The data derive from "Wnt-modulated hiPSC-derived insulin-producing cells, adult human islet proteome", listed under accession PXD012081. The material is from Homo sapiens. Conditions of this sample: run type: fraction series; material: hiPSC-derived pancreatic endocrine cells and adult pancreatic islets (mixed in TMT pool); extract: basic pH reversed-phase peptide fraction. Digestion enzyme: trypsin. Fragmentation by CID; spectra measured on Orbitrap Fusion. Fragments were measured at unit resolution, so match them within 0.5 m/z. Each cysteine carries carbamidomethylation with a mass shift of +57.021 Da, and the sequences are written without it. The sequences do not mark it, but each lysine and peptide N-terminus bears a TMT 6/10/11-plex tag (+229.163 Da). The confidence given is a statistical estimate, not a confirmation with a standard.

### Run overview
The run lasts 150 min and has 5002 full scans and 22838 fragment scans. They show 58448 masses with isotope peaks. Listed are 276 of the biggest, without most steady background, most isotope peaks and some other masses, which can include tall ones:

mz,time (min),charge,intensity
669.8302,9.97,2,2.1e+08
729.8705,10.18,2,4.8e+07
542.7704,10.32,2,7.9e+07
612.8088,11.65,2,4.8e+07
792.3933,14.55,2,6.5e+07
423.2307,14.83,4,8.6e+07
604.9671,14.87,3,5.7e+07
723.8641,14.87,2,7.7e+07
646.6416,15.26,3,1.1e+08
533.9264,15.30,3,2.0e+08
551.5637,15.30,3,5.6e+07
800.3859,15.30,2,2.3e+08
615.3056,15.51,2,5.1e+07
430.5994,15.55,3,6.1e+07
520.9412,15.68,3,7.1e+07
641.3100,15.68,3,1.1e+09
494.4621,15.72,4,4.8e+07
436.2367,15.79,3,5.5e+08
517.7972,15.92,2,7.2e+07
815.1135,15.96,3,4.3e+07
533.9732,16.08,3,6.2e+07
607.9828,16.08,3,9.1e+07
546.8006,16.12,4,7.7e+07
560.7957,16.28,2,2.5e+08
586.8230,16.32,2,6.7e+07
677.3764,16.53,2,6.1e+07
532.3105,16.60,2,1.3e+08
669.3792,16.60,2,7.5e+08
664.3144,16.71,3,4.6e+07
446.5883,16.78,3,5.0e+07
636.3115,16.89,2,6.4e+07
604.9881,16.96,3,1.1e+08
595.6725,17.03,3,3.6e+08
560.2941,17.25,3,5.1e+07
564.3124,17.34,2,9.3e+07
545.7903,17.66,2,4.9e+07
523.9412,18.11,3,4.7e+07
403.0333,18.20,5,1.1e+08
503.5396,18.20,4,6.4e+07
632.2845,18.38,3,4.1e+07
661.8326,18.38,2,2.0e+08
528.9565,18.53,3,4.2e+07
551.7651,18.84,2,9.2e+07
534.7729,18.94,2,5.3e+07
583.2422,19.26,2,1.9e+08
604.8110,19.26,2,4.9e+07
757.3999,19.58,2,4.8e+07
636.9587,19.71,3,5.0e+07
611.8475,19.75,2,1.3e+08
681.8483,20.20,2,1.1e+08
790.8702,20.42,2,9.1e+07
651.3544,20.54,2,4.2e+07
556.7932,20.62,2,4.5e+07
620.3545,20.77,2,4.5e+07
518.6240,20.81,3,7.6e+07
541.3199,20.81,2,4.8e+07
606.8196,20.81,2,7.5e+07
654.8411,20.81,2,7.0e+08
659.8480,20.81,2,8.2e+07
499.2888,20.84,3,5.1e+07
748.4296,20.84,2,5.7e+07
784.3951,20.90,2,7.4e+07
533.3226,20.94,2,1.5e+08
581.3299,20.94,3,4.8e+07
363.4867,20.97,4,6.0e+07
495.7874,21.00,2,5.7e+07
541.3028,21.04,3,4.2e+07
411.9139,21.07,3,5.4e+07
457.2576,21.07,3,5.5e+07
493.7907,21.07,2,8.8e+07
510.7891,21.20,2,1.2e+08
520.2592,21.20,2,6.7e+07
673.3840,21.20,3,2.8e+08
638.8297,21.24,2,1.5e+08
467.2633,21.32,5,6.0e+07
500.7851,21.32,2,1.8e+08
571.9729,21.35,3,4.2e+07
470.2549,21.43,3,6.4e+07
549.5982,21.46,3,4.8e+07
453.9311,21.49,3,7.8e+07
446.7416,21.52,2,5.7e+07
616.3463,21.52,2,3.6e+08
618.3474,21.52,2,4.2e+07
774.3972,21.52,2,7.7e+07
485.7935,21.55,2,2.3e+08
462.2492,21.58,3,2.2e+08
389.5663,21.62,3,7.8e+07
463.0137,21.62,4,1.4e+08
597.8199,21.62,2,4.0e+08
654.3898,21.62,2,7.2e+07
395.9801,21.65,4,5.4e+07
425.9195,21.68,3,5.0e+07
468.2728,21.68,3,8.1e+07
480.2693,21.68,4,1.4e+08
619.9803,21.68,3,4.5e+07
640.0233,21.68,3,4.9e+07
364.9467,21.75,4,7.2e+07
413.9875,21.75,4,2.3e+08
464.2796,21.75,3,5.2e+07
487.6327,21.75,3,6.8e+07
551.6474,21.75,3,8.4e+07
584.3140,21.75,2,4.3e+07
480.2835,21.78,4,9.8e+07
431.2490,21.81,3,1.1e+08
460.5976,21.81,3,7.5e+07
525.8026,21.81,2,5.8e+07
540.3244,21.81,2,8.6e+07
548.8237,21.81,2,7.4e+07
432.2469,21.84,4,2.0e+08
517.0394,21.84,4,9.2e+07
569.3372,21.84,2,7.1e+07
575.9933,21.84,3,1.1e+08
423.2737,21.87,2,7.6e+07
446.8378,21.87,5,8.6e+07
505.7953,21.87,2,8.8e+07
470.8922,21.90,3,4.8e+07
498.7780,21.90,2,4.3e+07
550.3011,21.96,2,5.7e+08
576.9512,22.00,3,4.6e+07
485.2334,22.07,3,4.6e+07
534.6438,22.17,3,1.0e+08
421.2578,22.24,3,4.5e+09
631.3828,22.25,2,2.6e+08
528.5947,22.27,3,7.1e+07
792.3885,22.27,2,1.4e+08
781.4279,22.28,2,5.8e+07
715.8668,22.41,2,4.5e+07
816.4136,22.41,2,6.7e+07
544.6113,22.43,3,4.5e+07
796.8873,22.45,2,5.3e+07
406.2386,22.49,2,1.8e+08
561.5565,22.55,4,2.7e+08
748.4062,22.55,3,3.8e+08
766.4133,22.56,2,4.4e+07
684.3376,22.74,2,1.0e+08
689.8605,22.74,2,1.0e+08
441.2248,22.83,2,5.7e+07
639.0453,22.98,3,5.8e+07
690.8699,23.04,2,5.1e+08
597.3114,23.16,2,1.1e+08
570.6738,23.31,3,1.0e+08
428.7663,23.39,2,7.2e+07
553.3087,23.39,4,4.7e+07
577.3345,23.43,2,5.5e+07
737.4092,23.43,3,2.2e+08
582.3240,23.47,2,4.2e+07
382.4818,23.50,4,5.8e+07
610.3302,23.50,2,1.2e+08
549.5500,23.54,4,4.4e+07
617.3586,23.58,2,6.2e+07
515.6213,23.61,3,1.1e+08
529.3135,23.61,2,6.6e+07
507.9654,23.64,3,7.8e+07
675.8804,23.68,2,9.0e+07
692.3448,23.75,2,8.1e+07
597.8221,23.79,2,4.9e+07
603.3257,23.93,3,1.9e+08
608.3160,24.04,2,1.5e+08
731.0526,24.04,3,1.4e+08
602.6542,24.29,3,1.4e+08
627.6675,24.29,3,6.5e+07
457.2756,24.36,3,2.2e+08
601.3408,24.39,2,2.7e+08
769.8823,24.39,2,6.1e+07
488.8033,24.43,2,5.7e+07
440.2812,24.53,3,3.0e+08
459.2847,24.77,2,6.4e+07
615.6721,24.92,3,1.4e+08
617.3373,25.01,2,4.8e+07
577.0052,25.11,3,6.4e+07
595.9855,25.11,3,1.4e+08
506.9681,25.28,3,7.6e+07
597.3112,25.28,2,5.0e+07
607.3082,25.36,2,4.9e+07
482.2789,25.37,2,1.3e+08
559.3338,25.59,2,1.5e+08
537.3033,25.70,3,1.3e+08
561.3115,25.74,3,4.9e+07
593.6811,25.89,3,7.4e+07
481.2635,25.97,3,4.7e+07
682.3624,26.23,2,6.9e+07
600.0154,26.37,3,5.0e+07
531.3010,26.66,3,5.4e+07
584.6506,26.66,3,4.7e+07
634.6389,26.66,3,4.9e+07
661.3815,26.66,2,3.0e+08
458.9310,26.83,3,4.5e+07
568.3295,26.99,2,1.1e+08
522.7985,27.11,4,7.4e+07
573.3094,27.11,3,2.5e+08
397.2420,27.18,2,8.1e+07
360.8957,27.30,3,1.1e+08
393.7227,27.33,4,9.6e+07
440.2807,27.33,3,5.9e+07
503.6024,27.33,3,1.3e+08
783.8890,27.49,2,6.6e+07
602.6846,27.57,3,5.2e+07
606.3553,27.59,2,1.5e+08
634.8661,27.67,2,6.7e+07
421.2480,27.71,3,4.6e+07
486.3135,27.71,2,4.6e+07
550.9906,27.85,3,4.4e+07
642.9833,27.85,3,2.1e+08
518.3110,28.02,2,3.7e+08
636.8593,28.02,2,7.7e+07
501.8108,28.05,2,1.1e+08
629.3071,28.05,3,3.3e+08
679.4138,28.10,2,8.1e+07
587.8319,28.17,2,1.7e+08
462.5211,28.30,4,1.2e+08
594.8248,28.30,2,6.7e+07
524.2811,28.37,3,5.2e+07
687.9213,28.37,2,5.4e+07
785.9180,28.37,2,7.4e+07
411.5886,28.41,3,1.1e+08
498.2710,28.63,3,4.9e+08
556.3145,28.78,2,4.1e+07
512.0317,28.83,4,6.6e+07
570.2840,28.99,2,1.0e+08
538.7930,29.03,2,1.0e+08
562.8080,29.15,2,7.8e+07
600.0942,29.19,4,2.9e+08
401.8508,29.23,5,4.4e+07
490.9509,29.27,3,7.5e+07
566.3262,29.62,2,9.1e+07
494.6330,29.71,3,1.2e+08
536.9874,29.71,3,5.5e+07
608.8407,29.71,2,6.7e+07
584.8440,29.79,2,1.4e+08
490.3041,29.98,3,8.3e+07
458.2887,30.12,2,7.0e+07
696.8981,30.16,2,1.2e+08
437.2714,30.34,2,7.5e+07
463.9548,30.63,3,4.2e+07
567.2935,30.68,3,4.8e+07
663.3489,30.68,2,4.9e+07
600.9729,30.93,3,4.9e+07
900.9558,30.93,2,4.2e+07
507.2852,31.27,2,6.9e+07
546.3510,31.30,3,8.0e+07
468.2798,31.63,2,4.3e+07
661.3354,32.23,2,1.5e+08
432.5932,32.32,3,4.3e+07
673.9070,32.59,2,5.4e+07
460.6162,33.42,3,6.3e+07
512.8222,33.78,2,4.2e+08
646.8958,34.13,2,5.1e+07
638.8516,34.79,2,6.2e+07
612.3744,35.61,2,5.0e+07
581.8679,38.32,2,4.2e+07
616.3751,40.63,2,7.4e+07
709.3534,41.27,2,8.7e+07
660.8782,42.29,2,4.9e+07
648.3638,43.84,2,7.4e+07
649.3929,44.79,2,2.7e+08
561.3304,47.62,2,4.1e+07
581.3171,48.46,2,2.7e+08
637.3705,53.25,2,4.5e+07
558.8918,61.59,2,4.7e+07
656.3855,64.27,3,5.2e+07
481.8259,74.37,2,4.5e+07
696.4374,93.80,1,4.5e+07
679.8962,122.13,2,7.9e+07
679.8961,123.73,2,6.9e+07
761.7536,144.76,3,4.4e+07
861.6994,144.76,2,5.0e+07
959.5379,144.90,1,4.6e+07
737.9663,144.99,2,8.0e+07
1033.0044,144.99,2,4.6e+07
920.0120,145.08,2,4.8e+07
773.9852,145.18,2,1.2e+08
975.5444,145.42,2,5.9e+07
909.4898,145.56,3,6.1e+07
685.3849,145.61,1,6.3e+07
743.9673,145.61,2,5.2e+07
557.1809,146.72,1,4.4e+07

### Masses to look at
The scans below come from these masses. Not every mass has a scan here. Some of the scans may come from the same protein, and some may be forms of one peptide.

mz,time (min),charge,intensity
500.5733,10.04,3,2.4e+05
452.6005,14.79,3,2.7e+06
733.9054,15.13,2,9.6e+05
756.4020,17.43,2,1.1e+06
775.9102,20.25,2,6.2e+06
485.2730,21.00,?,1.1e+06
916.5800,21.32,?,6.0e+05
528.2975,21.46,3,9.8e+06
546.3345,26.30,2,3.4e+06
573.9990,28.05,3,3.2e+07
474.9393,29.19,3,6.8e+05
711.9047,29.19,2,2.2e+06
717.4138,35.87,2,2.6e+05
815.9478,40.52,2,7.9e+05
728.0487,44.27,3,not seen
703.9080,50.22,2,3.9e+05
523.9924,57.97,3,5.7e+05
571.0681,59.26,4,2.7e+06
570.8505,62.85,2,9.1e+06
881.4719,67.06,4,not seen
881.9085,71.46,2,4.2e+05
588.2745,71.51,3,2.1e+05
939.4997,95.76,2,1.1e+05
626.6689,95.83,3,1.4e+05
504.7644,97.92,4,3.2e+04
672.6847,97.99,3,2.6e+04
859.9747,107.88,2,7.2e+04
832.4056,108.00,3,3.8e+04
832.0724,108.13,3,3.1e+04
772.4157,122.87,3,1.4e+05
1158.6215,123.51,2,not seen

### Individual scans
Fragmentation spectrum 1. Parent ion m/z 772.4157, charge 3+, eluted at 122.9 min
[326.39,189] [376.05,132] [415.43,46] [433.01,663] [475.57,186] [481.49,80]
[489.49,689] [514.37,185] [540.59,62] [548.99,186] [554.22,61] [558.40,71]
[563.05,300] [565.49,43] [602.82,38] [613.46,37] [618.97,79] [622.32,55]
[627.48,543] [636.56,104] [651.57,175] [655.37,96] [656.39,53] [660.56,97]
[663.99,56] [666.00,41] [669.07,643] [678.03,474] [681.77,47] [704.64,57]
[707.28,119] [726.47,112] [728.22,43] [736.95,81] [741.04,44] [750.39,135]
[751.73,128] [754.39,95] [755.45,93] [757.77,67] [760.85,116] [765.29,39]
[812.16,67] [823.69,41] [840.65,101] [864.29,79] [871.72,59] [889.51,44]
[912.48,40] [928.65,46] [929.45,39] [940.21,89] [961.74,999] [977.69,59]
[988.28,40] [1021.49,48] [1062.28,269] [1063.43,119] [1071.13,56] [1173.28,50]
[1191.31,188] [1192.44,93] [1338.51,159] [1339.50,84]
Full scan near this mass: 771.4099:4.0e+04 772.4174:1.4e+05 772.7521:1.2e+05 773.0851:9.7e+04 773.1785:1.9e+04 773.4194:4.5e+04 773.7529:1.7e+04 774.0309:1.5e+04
Annotated peaks:
- y4, 565.49
- y5, 636.56
- y6, 765.29
- y8, 961.74
- y8²⁺, 481.49
- y11, 1338.51
- b2, 415.43
- b3, 514.37
- b4, 651.57
- b4²⁺, 326.39
- b5, 750.39
- b5²⁺, 376.05
- b7²⁺, 489.49
- b8²⁺, 563.05
- b9²⁺, 627.48
- b10²⁺, 678.03
- b13²⁺, 840.65
- b15²⁺, 940.21
- b16²⁺, 1021.49
- b17²⁺, 1071.13
- b10-H2O²⁺, 669.07
- b6²⁺ or y7²⁺, 433.01
- y12²⁺ or b11²⁺, 726.47
- b17-H2O²⁺ or y9, 1062.28
- y11 M+1, 1339.50
Sequence: NAVHVNLFETPVEAQYVR
Reliability: confident, 99%
Competing matches: n/a
From: Lactadherin (MFGE8, Q08431)

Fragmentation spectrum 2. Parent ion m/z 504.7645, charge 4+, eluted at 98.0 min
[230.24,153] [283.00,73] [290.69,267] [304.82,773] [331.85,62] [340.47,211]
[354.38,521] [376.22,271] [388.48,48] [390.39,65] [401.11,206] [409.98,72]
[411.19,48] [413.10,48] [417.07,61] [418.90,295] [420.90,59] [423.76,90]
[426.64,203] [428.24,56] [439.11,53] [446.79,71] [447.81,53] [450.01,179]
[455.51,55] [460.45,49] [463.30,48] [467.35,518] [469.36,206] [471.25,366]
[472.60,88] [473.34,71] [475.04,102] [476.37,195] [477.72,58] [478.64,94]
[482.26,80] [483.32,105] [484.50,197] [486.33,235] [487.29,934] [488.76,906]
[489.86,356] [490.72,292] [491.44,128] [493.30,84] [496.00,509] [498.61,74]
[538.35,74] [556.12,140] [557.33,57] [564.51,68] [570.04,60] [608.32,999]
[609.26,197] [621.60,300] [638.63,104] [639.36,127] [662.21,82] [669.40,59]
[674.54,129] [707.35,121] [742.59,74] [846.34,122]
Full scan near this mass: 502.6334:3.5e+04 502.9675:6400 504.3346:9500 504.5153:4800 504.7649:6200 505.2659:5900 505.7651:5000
Annotated peaks:
- y4, 556.12
- y5, 669.40
- y8²⁺, 496.00
- y9²⁺, 564.51
- y10²⁺, 621.60
- y12²⁺, 742.59
- b4, 662.21
- b10²⁺, 674.54
Sequence: VGM[Oxidation]EINHLHALFM[Oxidation]SR
Reliability: fairly confident, 95%
Competing matches: n/a
From: SEC23-interacting protein (SEC23IP, Q9Y6Y8)

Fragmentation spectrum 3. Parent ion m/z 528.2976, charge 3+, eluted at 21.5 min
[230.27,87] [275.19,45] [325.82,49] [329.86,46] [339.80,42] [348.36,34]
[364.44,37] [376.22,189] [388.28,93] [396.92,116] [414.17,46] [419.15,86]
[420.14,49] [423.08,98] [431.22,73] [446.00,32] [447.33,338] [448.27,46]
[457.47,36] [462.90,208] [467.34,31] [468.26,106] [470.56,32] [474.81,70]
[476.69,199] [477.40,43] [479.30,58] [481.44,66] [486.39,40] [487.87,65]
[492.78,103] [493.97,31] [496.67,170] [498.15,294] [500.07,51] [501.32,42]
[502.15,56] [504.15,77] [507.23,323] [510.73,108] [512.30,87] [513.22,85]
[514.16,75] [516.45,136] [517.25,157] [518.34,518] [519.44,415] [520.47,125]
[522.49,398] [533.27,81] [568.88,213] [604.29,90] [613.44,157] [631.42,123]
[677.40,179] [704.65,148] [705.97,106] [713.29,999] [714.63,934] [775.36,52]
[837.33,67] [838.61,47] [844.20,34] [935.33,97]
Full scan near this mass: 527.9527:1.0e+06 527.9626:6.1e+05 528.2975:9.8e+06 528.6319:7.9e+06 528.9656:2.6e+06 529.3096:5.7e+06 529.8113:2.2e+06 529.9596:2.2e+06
Annotated peaks:
- y1, 376.22
- y2, 447.33
- y3, 518.34
- y4, 631.42
- b2²⁺, 275.19
- b3²⁺, 339.80
- b4²⁺, 396.92
- b5²⁺, 476.69
- b6²⁺, 533.27
- b7²⁺, 568.88
- b8²⁺, 604.29
- parent-H2O³⁺, 522.49
- y2 M+1, 448.27
Sequence: YRENCLAAK
Reliability: confident, 99%
Competing matches: n/a
From: Cell cycle checkpoint protein RAD17 (RAD17, O75943)

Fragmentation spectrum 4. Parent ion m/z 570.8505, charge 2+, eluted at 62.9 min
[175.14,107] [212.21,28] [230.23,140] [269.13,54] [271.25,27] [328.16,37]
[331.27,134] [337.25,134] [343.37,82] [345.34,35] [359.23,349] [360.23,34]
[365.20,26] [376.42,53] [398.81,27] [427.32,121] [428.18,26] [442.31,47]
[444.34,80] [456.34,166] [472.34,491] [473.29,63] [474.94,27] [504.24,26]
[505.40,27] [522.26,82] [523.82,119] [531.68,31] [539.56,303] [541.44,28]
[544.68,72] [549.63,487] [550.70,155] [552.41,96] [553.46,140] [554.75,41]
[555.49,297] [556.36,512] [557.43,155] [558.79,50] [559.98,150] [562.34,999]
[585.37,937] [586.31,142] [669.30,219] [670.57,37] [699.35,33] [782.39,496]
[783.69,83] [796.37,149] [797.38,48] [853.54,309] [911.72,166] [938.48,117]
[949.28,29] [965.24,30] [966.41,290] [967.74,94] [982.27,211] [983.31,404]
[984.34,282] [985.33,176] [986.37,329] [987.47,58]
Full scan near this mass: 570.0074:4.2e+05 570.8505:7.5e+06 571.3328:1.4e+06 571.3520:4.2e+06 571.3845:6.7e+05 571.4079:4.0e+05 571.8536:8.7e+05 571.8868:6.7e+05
Annotated peaks:
- y1, 175.14
- y3, 359.23
- y4, 472.34
- y6, 699.35
- y7, 796.37
- y7²⁺, 398.81
- b1, 345.34
- b2, 442.31
- b3, 555.49
- b4, 669.30
- b5, 782.39
- b6, 853.54
- b7, 966.41
- y2-NH3, 271.25
- y3 M+1, 360.23
- y4 M+1, 473.29
- y7 M+1, 797.38
Sequence: DPLNLALR
Reliability: fairly confident, 95%
Competing matches: n/a
From: Adenomatous polyposis coli protein 2 (APC2, O95996)

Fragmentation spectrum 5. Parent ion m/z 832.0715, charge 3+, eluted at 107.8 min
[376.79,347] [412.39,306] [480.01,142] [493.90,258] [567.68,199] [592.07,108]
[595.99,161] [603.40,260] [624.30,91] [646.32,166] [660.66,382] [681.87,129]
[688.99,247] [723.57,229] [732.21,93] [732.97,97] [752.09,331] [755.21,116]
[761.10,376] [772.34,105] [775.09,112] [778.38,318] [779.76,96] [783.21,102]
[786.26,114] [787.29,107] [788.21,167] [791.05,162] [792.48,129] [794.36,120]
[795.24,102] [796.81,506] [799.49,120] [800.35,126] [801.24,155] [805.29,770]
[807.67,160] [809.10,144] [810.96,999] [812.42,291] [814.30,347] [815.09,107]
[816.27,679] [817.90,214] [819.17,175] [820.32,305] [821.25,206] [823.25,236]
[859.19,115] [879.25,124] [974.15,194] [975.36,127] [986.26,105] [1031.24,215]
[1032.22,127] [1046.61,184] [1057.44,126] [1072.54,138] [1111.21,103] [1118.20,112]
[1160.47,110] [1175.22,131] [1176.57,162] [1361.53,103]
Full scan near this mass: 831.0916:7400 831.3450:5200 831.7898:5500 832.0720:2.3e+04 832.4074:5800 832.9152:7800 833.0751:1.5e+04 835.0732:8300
Annotated peaks:
- y6, 778.38
- y8, 974.15
- y9, 1031.24
- y10, 1118.20
- y11, 1175.22
- y13, 1361.53
- b3, 624.30
- b4, 752.09
- b4²⁺, 376.79
- b5, 823.25
- b5²⁺, 412.39
- b6, 986.26
- b9²⁺, 660.66
- b10²⁺, 688.99
- b12²⁺, 761.10
- b13²⁺, 809.10
- b17²⁺, 1046.61
- b18²⁺, 1111.21
- b19²⁺, 1160.47
- b5-H2O, 805.29
- b13-H2O²⁺, 800.35
- a3 or b8²⁺, 595.99
- y7-H2O or b14²⁺, 859.19
- y9 M+1, 1032.22
Sequence: AWHQAYFGEGSGPVM[Oxidation]LDEVR
Reliability: confident, 99%
Competing matches: n/a
From: Neurotrypsin (PRSS12, P56730)

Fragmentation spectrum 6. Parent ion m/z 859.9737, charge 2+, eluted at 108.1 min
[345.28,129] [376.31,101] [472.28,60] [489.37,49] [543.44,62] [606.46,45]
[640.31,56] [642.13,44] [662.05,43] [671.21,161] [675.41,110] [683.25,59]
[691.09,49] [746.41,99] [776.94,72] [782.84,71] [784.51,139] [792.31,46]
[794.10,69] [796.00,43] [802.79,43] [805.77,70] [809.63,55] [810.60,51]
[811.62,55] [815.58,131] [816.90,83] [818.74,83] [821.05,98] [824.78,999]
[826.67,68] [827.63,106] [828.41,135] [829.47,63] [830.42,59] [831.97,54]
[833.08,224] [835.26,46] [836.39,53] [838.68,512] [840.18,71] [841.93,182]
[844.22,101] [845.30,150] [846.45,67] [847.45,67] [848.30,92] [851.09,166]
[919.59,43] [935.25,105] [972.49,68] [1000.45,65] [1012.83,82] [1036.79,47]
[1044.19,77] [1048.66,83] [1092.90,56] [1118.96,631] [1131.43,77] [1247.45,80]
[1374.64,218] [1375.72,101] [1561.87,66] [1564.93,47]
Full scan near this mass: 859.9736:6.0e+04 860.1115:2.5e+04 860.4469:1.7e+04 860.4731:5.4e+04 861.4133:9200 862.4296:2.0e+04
Annotated peaks:
- y3, 345.28
- y7, 848.30
- y8, 935.25
- y9, 1048.66
- y11, 1247.45
- b2, 472.28
- b3, 543.44
- b4, 671.21
- b5, 784.51
- b8, 1131.43
- b10, 1374.64
- y6-H2O, 683.25
- b7-H2O, 1000.45
- parent-H2O²⁺, 851.09
Sequence: NQAQISFIQDIGR
Reliability: confident, 99%
Competing matches: n/a
From: Cell cycle checkpoint protein RAD17 (RAD17, O75943)

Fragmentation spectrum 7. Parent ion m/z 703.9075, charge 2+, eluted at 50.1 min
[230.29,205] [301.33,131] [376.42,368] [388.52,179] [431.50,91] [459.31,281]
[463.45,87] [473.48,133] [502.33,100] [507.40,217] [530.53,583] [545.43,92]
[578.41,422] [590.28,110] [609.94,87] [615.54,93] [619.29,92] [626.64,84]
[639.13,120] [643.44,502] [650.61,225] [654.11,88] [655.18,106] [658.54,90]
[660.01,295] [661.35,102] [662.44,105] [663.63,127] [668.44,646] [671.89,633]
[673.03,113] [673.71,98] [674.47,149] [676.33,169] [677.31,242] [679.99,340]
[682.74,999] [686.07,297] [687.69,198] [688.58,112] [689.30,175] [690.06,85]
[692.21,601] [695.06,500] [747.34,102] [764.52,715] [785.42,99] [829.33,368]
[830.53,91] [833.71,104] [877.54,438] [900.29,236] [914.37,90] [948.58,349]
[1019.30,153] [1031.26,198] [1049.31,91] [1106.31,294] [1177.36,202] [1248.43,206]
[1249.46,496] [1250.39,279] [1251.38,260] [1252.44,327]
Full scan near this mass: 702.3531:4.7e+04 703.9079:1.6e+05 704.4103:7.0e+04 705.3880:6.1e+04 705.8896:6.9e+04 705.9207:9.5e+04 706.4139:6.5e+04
Annotated peaks:
- y1, 376.42
- y2, 507.40
- y3, 578.41
- y5, 764.52
- y6, 877.54
- y7, 948.58
- b1, 301.33
- b2, 388.52
- b3, 459.31
- b4, 530.53
- b5, 643.44
- b7, 829.33
- y5-NH3, 747.34
- a3, 431.50
- a4, 502.33
- parent-H2O²⁺, 695.06
- b7 M+1, 830.53
Sequence: ASAALGEAMK
Reliability: confident, 99%
Competing matches: n/a
From: Tetratricopeptide repeat protein 28 (TTC28, Q96AY4)

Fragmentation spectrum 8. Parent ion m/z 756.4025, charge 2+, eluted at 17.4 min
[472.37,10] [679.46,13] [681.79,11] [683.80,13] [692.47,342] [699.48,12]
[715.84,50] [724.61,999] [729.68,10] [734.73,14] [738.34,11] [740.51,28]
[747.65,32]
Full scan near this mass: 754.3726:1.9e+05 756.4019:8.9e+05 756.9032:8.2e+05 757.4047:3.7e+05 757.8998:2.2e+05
Annotated peaks:
- parent-H2O²⁺, 747.65
Sequence: LENQQM[Oxidation]M[Oxidation]K
Reliability: tentative, 60%
Competing matches: anything else - tentative, 40%
From: Kinesin-like protein KIF3B (KIF3B, O15066), if the peptide is right

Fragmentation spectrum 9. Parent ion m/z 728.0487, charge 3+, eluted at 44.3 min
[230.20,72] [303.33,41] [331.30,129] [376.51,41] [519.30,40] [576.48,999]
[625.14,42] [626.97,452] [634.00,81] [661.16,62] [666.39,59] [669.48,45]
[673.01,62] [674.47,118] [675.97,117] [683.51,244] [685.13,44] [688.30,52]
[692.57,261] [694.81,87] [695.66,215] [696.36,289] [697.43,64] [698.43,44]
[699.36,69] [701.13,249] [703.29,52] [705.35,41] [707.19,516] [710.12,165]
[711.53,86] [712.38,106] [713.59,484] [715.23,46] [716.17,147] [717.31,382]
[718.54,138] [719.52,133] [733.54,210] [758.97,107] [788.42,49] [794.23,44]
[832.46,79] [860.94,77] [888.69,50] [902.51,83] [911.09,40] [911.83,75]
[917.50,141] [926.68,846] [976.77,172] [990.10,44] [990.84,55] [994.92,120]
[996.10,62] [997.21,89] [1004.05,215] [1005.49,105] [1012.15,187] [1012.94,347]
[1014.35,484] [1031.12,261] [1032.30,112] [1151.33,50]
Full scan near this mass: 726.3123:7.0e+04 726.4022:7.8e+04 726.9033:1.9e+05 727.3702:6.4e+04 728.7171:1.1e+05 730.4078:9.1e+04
Annotated peaks:
- y4, 519.30
- y5, 666.39
- y6, 794.23
- y7²⁺, 576.48
- y8²⁺, 634.00
- y10²⁺, 733.54
- y14²⁺, 926.68
- b1, 331.30
- b5, 717.31
- b6, 788.42
- b9²⁺, 694.81
- b10²⁺, 758.97
- b11²⁺, 832.46
- b12²⁺, 860.94
- y14-H2O²⁺, 917.50
- b5-H2O, 699.36
- b13-H2O²⁺, 902.51
- a1, 303.33
Sequence: TPSSDAQDKQFGTWR
Reliability: confident, 99%
Competing matches: n/a
From: Translin-associated protein X (TSNAX, Q99598)

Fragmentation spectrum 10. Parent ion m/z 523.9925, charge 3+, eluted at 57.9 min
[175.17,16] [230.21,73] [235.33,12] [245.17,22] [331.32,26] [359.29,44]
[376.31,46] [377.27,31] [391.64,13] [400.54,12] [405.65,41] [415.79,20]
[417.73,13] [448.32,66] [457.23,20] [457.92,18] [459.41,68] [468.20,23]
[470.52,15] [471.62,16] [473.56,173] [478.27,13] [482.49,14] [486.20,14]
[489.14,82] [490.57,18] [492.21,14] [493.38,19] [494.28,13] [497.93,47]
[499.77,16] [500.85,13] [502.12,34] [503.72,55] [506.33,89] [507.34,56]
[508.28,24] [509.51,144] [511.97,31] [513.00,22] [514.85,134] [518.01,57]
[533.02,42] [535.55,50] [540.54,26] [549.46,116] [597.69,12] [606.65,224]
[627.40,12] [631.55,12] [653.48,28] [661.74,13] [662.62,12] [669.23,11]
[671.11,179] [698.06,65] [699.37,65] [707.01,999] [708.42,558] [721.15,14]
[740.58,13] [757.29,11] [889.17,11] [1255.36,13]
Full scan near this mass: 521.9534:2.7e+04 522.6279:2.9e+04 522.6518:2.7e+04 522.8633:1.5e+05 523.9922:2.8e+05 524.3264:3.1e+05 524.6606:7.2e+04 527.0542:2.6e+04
Annotated peaks:
- y1, 376.31
- y2, 473.56
- y3²⁺, 415.79
- y4²⁺, 459.41
- y5²⁺, 533.02
- y6²⁺, 606.65
- b2, 506.33
- b3, 653.48
- b5²⁺, 549.46
- b5-H2O²⁺, 540.54
- a1, 331.32
Sequence: EFFSKPK
Reliability: confident, 99%
Competing matches: n/a
From: Protein arginine N-methyltransferase 2 (PRMT2, P55345)

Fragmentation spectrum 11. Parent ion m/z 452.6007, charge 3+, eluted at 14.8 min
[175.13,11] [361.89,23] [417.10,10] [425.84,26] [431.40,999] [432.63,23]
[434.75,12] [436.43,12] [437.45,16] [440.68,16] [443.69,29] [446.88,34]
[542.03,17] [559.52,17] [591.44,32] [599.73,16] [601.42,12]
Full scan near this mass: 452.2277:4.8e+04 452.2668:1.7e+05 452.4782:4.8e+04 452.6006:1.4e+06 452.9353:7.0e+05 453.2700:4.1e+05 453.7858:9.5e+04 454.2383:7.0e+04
Annotated peaks:
- b6²⁺, 591.44
- parent-H2O³⁺, 446.88
Sequence: KYM[Oxidation]NAVR
Reliability: fairly confident, 90%
Competing matches: n/a
From: Elongation factor-like GTPase 1 (EFL1, Q7Z2Z2)

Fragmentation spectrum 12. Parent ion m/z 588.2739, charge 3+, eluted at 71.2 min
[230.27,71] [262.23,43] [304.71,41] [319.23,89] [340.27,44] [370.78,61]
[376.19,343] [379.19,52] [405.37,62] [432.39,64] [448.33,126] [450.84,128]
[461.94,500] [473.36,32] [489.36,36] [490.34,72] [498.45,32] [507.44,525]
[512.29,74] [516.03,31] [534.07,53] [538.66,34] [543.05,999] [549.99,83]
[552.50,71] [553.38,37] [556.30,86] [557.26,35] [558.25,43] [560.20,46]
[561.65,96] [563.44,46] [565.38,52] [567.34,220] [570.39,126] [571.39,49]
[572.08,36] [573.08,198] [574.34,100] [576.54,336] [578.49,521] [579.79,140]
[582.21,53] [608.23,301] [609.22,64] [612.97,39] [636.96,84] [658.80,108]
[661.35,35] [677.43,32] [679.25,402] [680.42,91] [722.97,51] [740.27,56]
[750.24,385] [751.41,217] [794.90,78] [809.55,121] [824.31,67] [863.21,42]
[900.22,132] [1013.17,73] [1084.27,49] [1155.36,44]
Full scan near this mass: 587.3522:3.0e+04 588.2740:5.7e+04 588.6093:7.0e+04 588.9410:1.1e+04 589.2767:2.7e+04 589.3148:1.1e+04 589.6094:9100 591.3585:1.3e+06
Annotated peaks:
- y2, 262.23
- y3, 319.23
- y5, 608.23
- y5²⁺, 304.71
- y6, 679.25
- y6²⁺, 340.27
- y7, 750.24
- y8²⁺, 432.39
- y9²⁺, 512.29
- y10²⁺, 576.54
- b4, 740.27
- b5, 900.22
- b5²⁺, 450.84
- b6²⁺, 507.44
- b7²⁺, 543.05
- b8²⁺, 578.49
- b12²⁺, 794.90
- b2 or y4, 448.33
- y5 M+1, 609.22
- y6 M+1, 680.42
Sequence: AFYECLAACEGSR
Reliability: confident, 99%
Competing matches: n/a
From: Cartilage-associated protein (CRTAP, O75718)

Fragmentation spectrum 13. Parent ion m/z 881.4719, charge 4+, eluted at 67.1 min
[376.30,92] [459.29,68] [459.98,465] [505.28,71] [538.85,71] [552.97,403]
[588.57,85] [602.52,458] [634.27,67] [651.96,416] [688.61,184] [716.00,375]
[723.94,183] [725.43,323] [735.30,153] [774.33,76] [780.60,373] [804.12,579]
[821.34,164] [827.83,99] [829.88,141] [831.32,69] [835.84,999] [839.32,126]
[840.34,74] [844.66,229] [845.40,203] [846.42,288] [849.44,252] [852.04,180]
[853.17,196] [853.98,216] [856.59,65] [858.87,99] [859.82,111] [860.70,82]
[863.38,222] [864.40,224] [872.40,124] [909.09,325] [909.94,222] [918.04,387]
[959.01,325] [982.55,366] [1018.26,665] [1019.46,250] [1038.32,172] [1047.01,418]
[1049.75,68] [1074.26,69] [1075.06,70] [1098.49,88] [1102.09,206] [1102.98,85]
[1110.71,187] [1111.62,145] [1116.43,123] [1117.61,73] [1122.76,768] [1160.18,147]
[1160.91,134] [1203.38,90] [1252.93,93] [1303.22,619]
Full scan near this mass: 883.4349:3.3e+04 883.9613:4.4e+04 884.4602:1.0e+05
Annotated peaks:
- y2, 505.28
- y3, 634.27
- y4, 735.30
- y7, 1018.26
- y9²⁺, 723.94
- y11²⁺, 853.17
- y12²⁺, 918.04
- y13²⁺, 982.55
- y14²⁺, 1047.01
- y15²⁺, 1110.71
- y16²⁺, 1160.18
- y19²⁺, 1303.22
- b4²⁺, 459.98
- b6²⁺, 552.97
- b7, 1203.38
- b7²⁺, 602.52
- b8²⁺, 651.96
- b9²⁺, 716.00
- b10²⁺, 780.60
- b12²⁺, 909.09
- b13²⁺, 959.01
- b15²⁺, 1074.26
- b16²⁺, 1252.93
- b22³⁺, 1049.75
- b16³⁺ or b11-H2O²⁺, 835.84
Sequence: SKEDGEVVQEEEVCAKPSVTEEK
Reliability: confident, 99%
Competing matches: n/a
From: Cell death regulator Aven (AVEN, Q9NQS1)

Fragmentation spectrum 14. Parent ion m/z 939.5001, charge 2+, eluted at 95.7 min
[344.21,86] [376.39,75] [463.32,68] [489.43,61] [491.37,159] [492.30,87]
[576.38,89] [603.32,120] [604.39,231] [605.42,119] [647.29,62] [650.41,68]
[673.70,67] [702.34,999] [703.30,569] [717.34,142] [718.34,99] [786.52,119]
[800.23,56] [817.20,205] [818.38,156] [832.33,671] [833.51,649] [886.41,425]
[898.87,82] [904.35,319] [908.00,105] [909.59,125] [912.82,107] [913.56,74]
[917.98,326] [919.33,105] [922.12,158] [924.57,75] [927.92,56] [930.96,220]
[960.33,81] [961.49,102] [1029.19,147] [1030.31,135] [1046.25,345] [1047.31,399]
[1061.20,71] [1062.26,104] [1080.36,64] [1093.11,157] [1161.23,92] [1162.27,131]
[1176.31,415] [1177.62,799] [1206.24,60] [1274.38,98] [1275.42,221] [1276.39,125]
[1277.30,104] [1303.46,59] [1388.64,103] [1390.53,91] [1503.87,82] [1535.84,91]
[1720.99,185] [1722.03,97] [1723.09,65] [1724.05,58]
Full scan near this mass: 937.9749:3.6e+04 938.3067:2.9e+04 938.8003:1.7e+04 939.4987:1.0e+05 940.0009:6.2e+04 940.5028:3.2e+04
Annotated peaks:
- y6, 603.32
- y7, 702.34
- y8, 817.20
- y9, 917.98
- y10, 1046.25
- y11, 1161.23
- y12, 1274.38
- b1, 344.21
- b3, 604.39
- b4, 717.34
- b5, 832.33
- b6, 960.33
- b7, 1061.20
- b8, 1176.31
- b9, 1275.42
- y8-NH3, 800.23
- a2, 463.32
- a3, 576.38
- b3 M+1, 605.42
- y7 M+1, 703.30
- b9 M+1, 1276.39
Sequence: NFILDQTN[Deamidated]VSAAAQR
Reliability: confident, 99%
Competing matches: n/a
From: Heterogeneous nuclear ribonucleoprotein U (HNRNPU, Q00839)

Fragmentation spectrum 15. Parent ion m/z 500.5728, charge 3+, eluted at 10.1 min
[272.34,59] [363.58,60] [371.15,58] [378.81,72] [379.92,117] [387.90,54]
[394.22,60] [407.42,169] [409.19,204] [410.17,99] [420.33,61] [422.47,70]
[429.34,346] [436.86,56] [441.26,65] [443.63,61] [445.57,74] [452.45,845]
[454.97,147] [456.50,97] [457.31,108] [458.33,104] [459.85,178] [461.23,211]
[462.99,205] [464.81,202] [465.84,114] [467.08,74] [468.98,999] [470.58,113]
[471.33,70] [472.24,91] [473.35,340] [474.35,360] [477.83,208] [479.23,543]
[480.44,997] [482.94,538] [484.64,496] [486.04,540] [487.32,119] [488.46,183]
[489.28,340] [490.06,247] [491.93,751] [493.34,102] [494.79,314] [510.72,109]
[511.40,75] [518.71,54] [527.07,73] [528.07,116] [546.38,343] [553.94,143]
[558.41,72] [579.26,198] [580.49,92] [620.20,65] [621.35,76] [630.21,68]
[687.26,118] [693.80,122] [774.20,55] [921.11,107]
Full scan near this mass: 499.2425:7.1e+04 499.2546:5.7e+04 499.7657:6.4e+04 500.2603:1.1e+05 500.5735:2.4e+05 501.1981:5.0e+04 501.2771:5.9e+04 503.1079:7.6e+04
Annotated peaks:
- y3, 409.19
- y4, 480.44
- y5, 579.26
- y7²⁺, 407.42
- b2, 429.34
- b3, 558.41
- b4, 687.26
- b5²⁺, 387.90
- b6²⁺, 461.23
- b7²⁺, 510.72
- b8²⁺, 546.38
- b5-H2O²⁺, 378.81
- b6-H2O²⁺, 452.45
- parent-H2O³⁺, 494.79
Sequence: QAEESM[Oxidation]VASM[Oxidation]R
Reliability: confident, 99%
Competing matches: n/a
From: ADP-ribosylation factor GTPase-activating protein 2 (ARFGAP2, Q8N6H7)

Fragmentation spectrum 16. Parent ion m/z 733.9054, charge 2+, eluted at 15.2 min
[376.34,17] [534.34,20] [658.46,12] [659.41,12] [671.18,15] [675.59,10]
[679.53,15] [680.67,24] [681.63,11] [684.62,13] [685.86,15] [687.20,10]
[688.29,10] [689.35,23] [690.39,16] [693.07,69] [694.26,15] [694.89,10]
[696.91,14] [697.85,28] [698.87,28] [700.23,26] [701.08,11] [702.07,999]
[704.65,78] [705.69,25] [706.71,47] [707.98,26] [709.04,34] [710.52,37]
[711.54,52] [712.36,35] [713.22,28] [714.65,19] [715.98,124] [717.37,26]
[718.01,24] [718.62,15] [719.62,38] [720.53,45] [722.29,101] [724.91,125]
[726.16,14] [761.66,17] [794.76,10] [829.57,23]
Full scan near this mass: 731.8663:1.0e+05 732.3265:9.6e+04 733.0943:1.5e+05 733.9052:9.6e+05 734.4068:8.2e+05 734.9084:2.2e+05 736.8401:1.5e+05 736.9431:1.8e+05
Annotated peaks:
- parent-H2O²⁺, 724.91
Sequence: SANQM[Oxidation]GVSAK
Reliability: fairly confident, 90%
Competing matches: n/a
From: Mediator of RNA polymerase II transcription subunit 27 (MED27, Q6P2C8)

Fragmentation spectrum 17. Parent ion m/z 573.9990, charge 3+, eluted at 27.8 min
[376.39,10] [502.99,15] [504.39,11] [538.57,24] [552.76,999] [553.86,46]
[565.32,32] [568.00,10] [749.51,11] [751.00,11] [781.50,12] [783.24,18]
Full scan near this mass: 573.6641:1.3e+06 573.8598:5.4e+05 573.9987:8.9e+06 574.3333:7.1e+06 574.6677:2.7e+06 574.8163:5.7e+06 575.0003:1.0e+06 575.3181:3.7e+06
Annotated peaks:
- y7²⁺, 565.32
Sequence: M[Oxidation]VDREQLVQK
Reliability: fairly confident, 90%
Competing matches: n/a
From: 14-3-3 protein gamma (YWHAG, P61981)

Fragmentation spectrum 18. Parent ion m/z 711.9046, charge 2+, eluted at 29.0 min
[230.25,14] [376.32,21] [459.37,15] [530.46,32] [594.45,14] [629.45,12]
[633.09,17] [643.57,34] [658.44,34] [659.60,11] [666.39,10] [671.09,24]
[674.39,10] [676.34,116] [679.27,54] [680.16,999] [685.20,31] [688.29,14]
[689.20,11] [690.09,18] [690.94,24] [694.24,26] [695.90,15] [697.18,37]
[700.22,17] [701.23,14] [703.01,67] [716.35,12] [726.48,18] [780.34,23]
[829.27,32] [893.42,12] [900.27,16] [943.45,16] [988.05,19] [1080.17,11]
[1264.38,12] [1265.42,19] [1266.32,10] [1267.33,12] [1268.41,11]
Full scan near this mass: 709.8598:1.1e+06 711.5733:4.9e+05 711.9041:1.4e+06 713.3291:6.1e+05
Against scan 7, this peptide measures about 15.99 Da heavier. Recurring here: scan 7's b4, b5, b7 and y1. Moved by the same mass: scan 7's y5 to 780.34.
Annotated peaks:
- y1, 376.32
- y5, 780.34
- b4, 530.46
- b5, 643.57
- b7, 829.27
- parent-H2O²⁺, 703.01
Sequence: ASAALGEAM[Oxidation]K
Reliability: fairly confident, 90%
Competing matches: n/a
From: Tetratricopeptide repeat protein 28 (TTC28, Q96AY4)

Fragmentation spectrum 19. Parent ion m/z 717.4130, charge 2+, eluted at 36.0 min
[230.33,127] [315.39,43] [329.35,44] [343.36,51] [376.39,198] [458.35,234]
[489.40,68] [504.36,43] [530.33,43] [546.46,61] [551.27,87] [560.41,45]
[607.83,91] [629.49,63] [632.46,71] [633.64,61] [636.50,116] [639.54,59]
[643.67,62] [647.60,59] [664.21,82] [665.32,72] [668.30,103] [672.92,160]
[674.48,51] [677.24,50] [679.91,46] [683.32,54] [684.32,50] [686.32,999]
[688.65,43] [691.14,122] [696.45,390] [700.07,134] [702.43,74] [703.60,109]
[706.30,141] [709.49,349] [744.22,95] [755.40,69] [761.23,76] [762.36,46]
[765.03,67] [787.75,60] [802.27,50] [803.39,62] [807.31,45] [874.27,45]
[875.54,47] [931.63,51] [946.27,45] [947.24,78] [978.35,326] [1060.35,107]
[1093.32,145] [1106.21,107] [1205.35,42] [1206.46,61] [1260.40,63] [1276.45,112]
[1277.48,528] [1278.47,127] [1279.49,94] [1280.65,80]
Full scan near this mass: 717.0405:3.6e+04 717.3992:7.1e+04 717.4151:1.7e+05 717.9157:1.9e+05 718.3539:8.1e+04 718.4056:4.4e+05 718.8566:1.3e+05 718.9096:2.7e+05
Annotated peaks:
- y1, 376.39
- y2, 504.36
- y3, 632.46
- b1, 329.35
- b2, 489.40
- b3, 560.41
- b5, 802.27
Sequence: VCALEQQK
Reliability: fairly confident, 85%
Competing matches: anything else - doubtful, 15%
From: Integrin alpha-4 (ITGA4, P13612)

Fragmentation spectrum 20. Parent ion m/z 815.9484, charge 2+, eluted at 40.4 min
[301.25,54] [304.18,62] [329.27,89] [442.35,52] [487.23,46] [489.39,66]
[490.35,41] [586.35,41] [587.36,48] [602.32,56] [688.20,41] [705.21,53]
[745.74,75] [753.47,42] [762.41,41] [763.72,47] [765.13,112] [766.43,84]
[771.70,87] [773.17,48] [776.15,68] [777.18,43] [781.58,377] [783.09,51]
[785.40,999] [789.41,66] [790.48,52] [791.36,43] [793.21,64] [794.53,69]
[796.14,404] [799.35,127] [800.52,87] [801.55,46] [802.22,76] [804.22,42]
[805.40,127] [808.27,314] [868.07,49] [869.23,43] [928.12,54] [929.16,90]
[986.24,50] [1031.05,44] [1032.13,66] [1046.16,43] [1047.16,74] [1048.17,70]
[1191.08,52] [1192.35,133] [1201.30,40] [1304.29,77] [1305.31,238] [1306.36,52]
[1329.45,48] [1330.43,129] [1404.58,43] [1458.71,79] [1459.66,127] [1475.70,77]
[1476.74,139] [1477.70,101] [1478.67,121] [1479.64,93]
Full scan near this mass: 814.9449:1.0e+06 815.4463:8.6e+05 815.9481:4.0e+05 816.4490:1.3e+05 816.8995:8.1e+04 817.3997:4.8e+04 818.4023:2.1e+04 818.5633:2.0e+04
Annotated peaks: none
Sequence: no confident match

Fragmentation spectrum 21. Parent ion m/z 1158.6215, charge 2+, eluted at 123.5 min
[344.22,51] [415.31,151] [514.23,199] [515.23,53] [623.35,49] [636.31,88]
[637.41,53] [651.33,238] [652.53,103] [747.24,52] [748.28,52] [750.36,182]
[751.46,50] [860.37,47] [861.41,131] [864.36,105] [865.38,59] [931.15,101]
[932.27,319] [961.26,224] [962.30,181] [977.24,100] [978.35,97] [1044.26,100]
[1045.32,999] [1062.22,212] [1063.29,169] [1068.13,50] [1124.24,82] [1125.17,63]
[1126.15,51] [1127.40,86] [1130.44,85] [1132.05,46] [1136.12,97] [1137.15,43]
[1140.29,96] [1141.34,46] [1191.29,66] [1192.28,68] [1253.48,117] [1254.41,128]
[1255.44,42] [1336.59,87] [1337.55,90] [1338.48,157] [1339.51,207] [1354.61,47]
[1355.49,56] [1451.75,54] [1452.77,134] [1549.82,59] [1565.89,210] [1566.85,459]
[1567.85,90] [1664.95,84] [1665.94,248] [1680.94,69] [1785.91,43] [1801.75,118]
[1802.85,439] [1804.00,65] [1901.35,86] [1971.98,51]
Annotated peaks:
- y5, 636.31
- y8, 961.26
- y11, 1338.48
- y13, 1565.89
- y14, 1664.95
- y15, 1801.75
- y17, 1971.98
- b1, 344.22
- b2, 415.31
- b3, 514.23
- b4, 651.33
- b5, 750.36
- b7, 977.24
- b8, 1124.24
- b9, 1253.48
- b10, 1354.61
- y6-H2O, 747.24
- y9-NH3, 1045.32
- b10-H2O, 1336.59
- b10-NH3, 1337.55
- a4, 623.35
- y7 or b6, 864.36
- y9 or b17-H2O²⁺, 1062.22
- b3 M+1, 515.23
- b5 M+1, 751.46
- b8 M+1, 1125.17
Sequence: NAVHVNLFETPVEAQYVR selected as M+1
Reliability: leaning, 80%
Competing matches: NAVHVN[Deamidated]LFETPVEAQYVR - doubtful, 10%; NAVHVNLFETPVEAQ[Deamidated]YVR - doubtful, 5%
The extra dalton could be deamidation or an isotope peak.
From: Lactadherin (MFGE8, Q08431)

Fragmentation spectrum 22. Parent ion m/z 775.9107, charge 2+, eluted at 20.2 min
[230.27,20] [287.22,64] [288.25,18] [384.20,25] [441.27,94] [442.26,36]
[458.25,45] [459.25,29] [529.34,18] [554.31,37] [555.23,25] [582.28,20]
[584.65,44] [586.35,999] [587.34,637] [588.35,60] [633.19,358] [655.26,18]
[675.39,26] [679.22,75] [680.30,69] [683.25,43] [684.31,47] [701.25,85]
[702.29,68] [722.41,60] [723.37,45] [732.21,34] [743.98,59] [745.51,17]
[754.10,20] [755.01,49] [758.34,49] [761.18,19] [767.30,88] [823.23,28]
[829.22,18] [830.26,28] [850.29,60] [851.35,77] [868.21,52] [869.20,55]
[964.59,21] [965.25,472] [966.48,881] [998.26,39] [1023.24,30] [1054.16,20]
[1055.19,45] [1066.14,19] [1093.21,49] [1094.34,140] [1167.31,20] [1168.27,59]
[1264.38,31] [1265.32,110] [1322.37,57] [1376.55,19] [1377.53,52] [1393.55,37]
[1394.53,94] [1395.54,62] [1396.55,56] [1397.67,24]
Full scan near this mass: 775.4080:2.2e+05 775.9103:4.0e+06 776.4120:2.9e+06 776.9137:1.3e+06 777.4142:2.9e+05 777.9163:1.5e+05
Annotated peaks:
- y9, 965.25
- y14²⁺, 633.19
- b1, 287.22
- b5, 529.34
- b6, 586.35
- b10, 964.59
Sequence: GGGAGGAGLHFAGHR
Reliability: leaning, 65%
Competing matches: anything else - doubtful, 35%
From: Adenomatous polyposis coli protein 2 (APC2, O95996), if the peptide is right

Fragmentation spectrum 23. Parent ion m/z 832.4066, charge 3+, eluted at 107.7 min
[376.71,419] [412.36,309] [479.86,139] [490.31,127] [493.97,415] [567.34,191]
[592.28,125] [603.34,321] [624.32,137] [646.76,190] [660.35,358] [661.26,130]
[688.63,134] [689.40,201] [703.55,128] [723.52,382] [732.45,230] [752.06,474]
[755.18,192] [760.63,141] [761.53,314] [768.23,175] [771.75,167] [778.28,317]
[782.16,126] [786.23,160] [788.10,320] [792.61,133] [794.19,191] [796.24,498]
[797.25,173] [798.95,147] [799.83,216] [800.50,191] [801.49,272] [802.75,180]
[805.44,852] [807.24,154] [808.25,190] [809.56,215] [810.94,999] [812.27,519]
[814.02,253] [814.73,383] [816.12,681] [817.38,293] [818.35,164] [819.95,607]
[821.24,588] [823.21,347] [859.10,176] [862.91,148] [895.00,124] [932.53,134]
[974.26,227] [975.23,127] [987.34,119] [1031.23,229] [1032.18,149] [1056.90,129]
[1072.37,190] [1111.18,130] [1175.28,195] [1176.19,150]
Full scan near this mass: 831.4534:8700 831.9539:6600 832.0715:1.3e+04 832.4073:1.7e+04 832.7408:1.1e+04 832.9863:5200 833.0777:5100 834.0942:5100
Annotated peaks:
- y6, 778.28
- y8, 974.26
- y9, 1031.23
- y11, 1175.28
- y14²⁺, 755.18
- b3, 624.32
- b4, 752.06
- b4²⁺, 376.71
- b5, 823.21
- b5²⁺, 412.36
- b7²⁺, 567.34
- b9²⁺, 660.35
- b10²⁺, 688.63
- b11²⁺, 732.45
- b12²⁺, 760.63
- b13²⁺, 809.56
- b15²⁺, 932.53
- b18²⁺, 1111.18
- b14²⁺ or y7-H2O, 859.10
- y8 M+1, 975.23
- y9 M+1, 1032.18
- y11 M+1, 1176.19
Sequence: AWHQAYFGEGSGPVM[Oxidation]LDEVR selected as M+1
Reliability: fairly confident, 95%
Competing matches: n/a
From: Neurotrypsin (PRSS12, P56730)

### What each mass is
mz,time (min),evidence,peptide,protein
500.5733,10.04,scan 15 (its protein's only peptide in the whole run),QAEESM[Oxidation]VASM[Oxidation]R,ARFGAP2 (rests on one peptide)
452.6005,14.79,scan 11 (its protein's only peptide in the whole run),KYM[Oxidation]NAVR,EFL1 (rests on one peptide)
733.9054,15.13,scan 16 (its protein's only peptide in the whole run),SANQM[Oxidation]GVSAK,MED27 (rests on one peptide)
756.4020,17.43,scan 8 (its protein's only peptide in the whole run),LENQQM[Oxidation]M[Oxidation]K (uncertain),"KIF3B, if the peptide is right (rests on one peptide)"
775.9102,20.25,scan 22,GGGAGGAGLHFAGHR (uncertain),"APC2, if the peptide is right"
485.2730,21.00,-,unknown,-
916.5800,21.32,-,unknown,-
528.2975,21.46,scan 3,YRENCLAAK,RAD17
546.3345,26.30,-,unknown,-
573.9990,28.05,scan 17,M[Oxidation]VDREQLVQK,YWHAG
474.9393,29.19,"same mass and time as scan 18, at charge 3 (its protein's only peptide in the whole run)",ASAALGEAM[Oxidation]K,TTC28 (rests on one peptide)
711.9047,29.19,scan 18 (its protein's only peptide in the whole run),ASAALGEAM[Oxidation]K,TTC28 (rests on one peptide)
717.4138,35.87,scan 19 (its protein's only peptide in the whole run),VCALEQQK,ITGA4 (rests on one peptide)
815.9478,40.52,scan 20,unknown,-
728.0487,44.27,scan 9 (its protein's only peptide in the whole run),TPSSDAQDKQFGTWR,TSNAX (rests on one peptide)
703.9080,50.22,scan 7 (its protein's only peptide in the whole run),ASAALGEAMK,TTC28 (rests on one peptide)
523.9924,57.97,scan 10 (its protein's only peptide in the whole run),EFFSKPK,PRMT2 (rests on one peptide)
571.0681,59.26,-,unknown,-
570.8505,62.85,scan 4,DPLNLALR,APC2
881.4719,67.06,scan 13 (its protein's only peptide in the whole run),SKEDGEVVQEEEVCAKPSVTEEK,AVEN (rests on one peptide)
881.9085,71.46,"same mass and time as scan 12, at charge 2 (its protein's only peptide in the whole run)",AFYECLAACEGSR,CRTAP (rests on one peptide)
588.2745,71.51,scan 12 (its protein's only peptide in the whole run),AFYECLAACEGSR,CRTAP (rests on one peptide)
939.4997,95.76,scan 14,NFILDQTN[Deamidated]VSAAAQR,HNRNPU
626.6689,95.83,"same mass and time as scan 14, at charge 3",NFILDQTN[Deamidated]VSAAAQR,HNRNPU
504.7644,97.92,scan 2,VGM[Oxidation]EINHLHALFM[Oxidation]SR,SEC23IP
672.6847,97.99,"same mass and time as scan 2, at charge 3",VGM[Oxidation]EINHLHALFM[Oxidation]SR,SEC23IP
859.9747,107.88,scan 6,NQAQISFIQDIGR,RAD17
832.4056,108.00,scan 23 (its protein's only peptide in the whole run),AWHQAYFGEGSGPVM[Oxidation]LDEVR selected as M+1,PRSS12 (rests on one peptide)
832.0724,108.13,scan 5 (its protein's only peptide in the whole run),AWHQAYFGEGSGPVM[Oxidation]LDEVR,PRSS12 (rests on one peptide)
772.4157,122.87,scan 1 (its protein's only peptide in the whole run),NAVHVNLFETPVEAQYVR,MFGE8 (rests on one peptide)
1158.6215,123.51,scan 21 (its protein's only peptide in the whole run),NAVHVNLFETPVEAQYVR selected as M+1 (uncertain),MFGE8 (rests on one peptide)

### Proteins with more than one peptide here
- Scans 3 and 6: 2 peptides of Cell cycle checkpoint protein RAD17 (RAD17, O75943). These scans cover residues 536-544 and 574-586 of its 681 residues.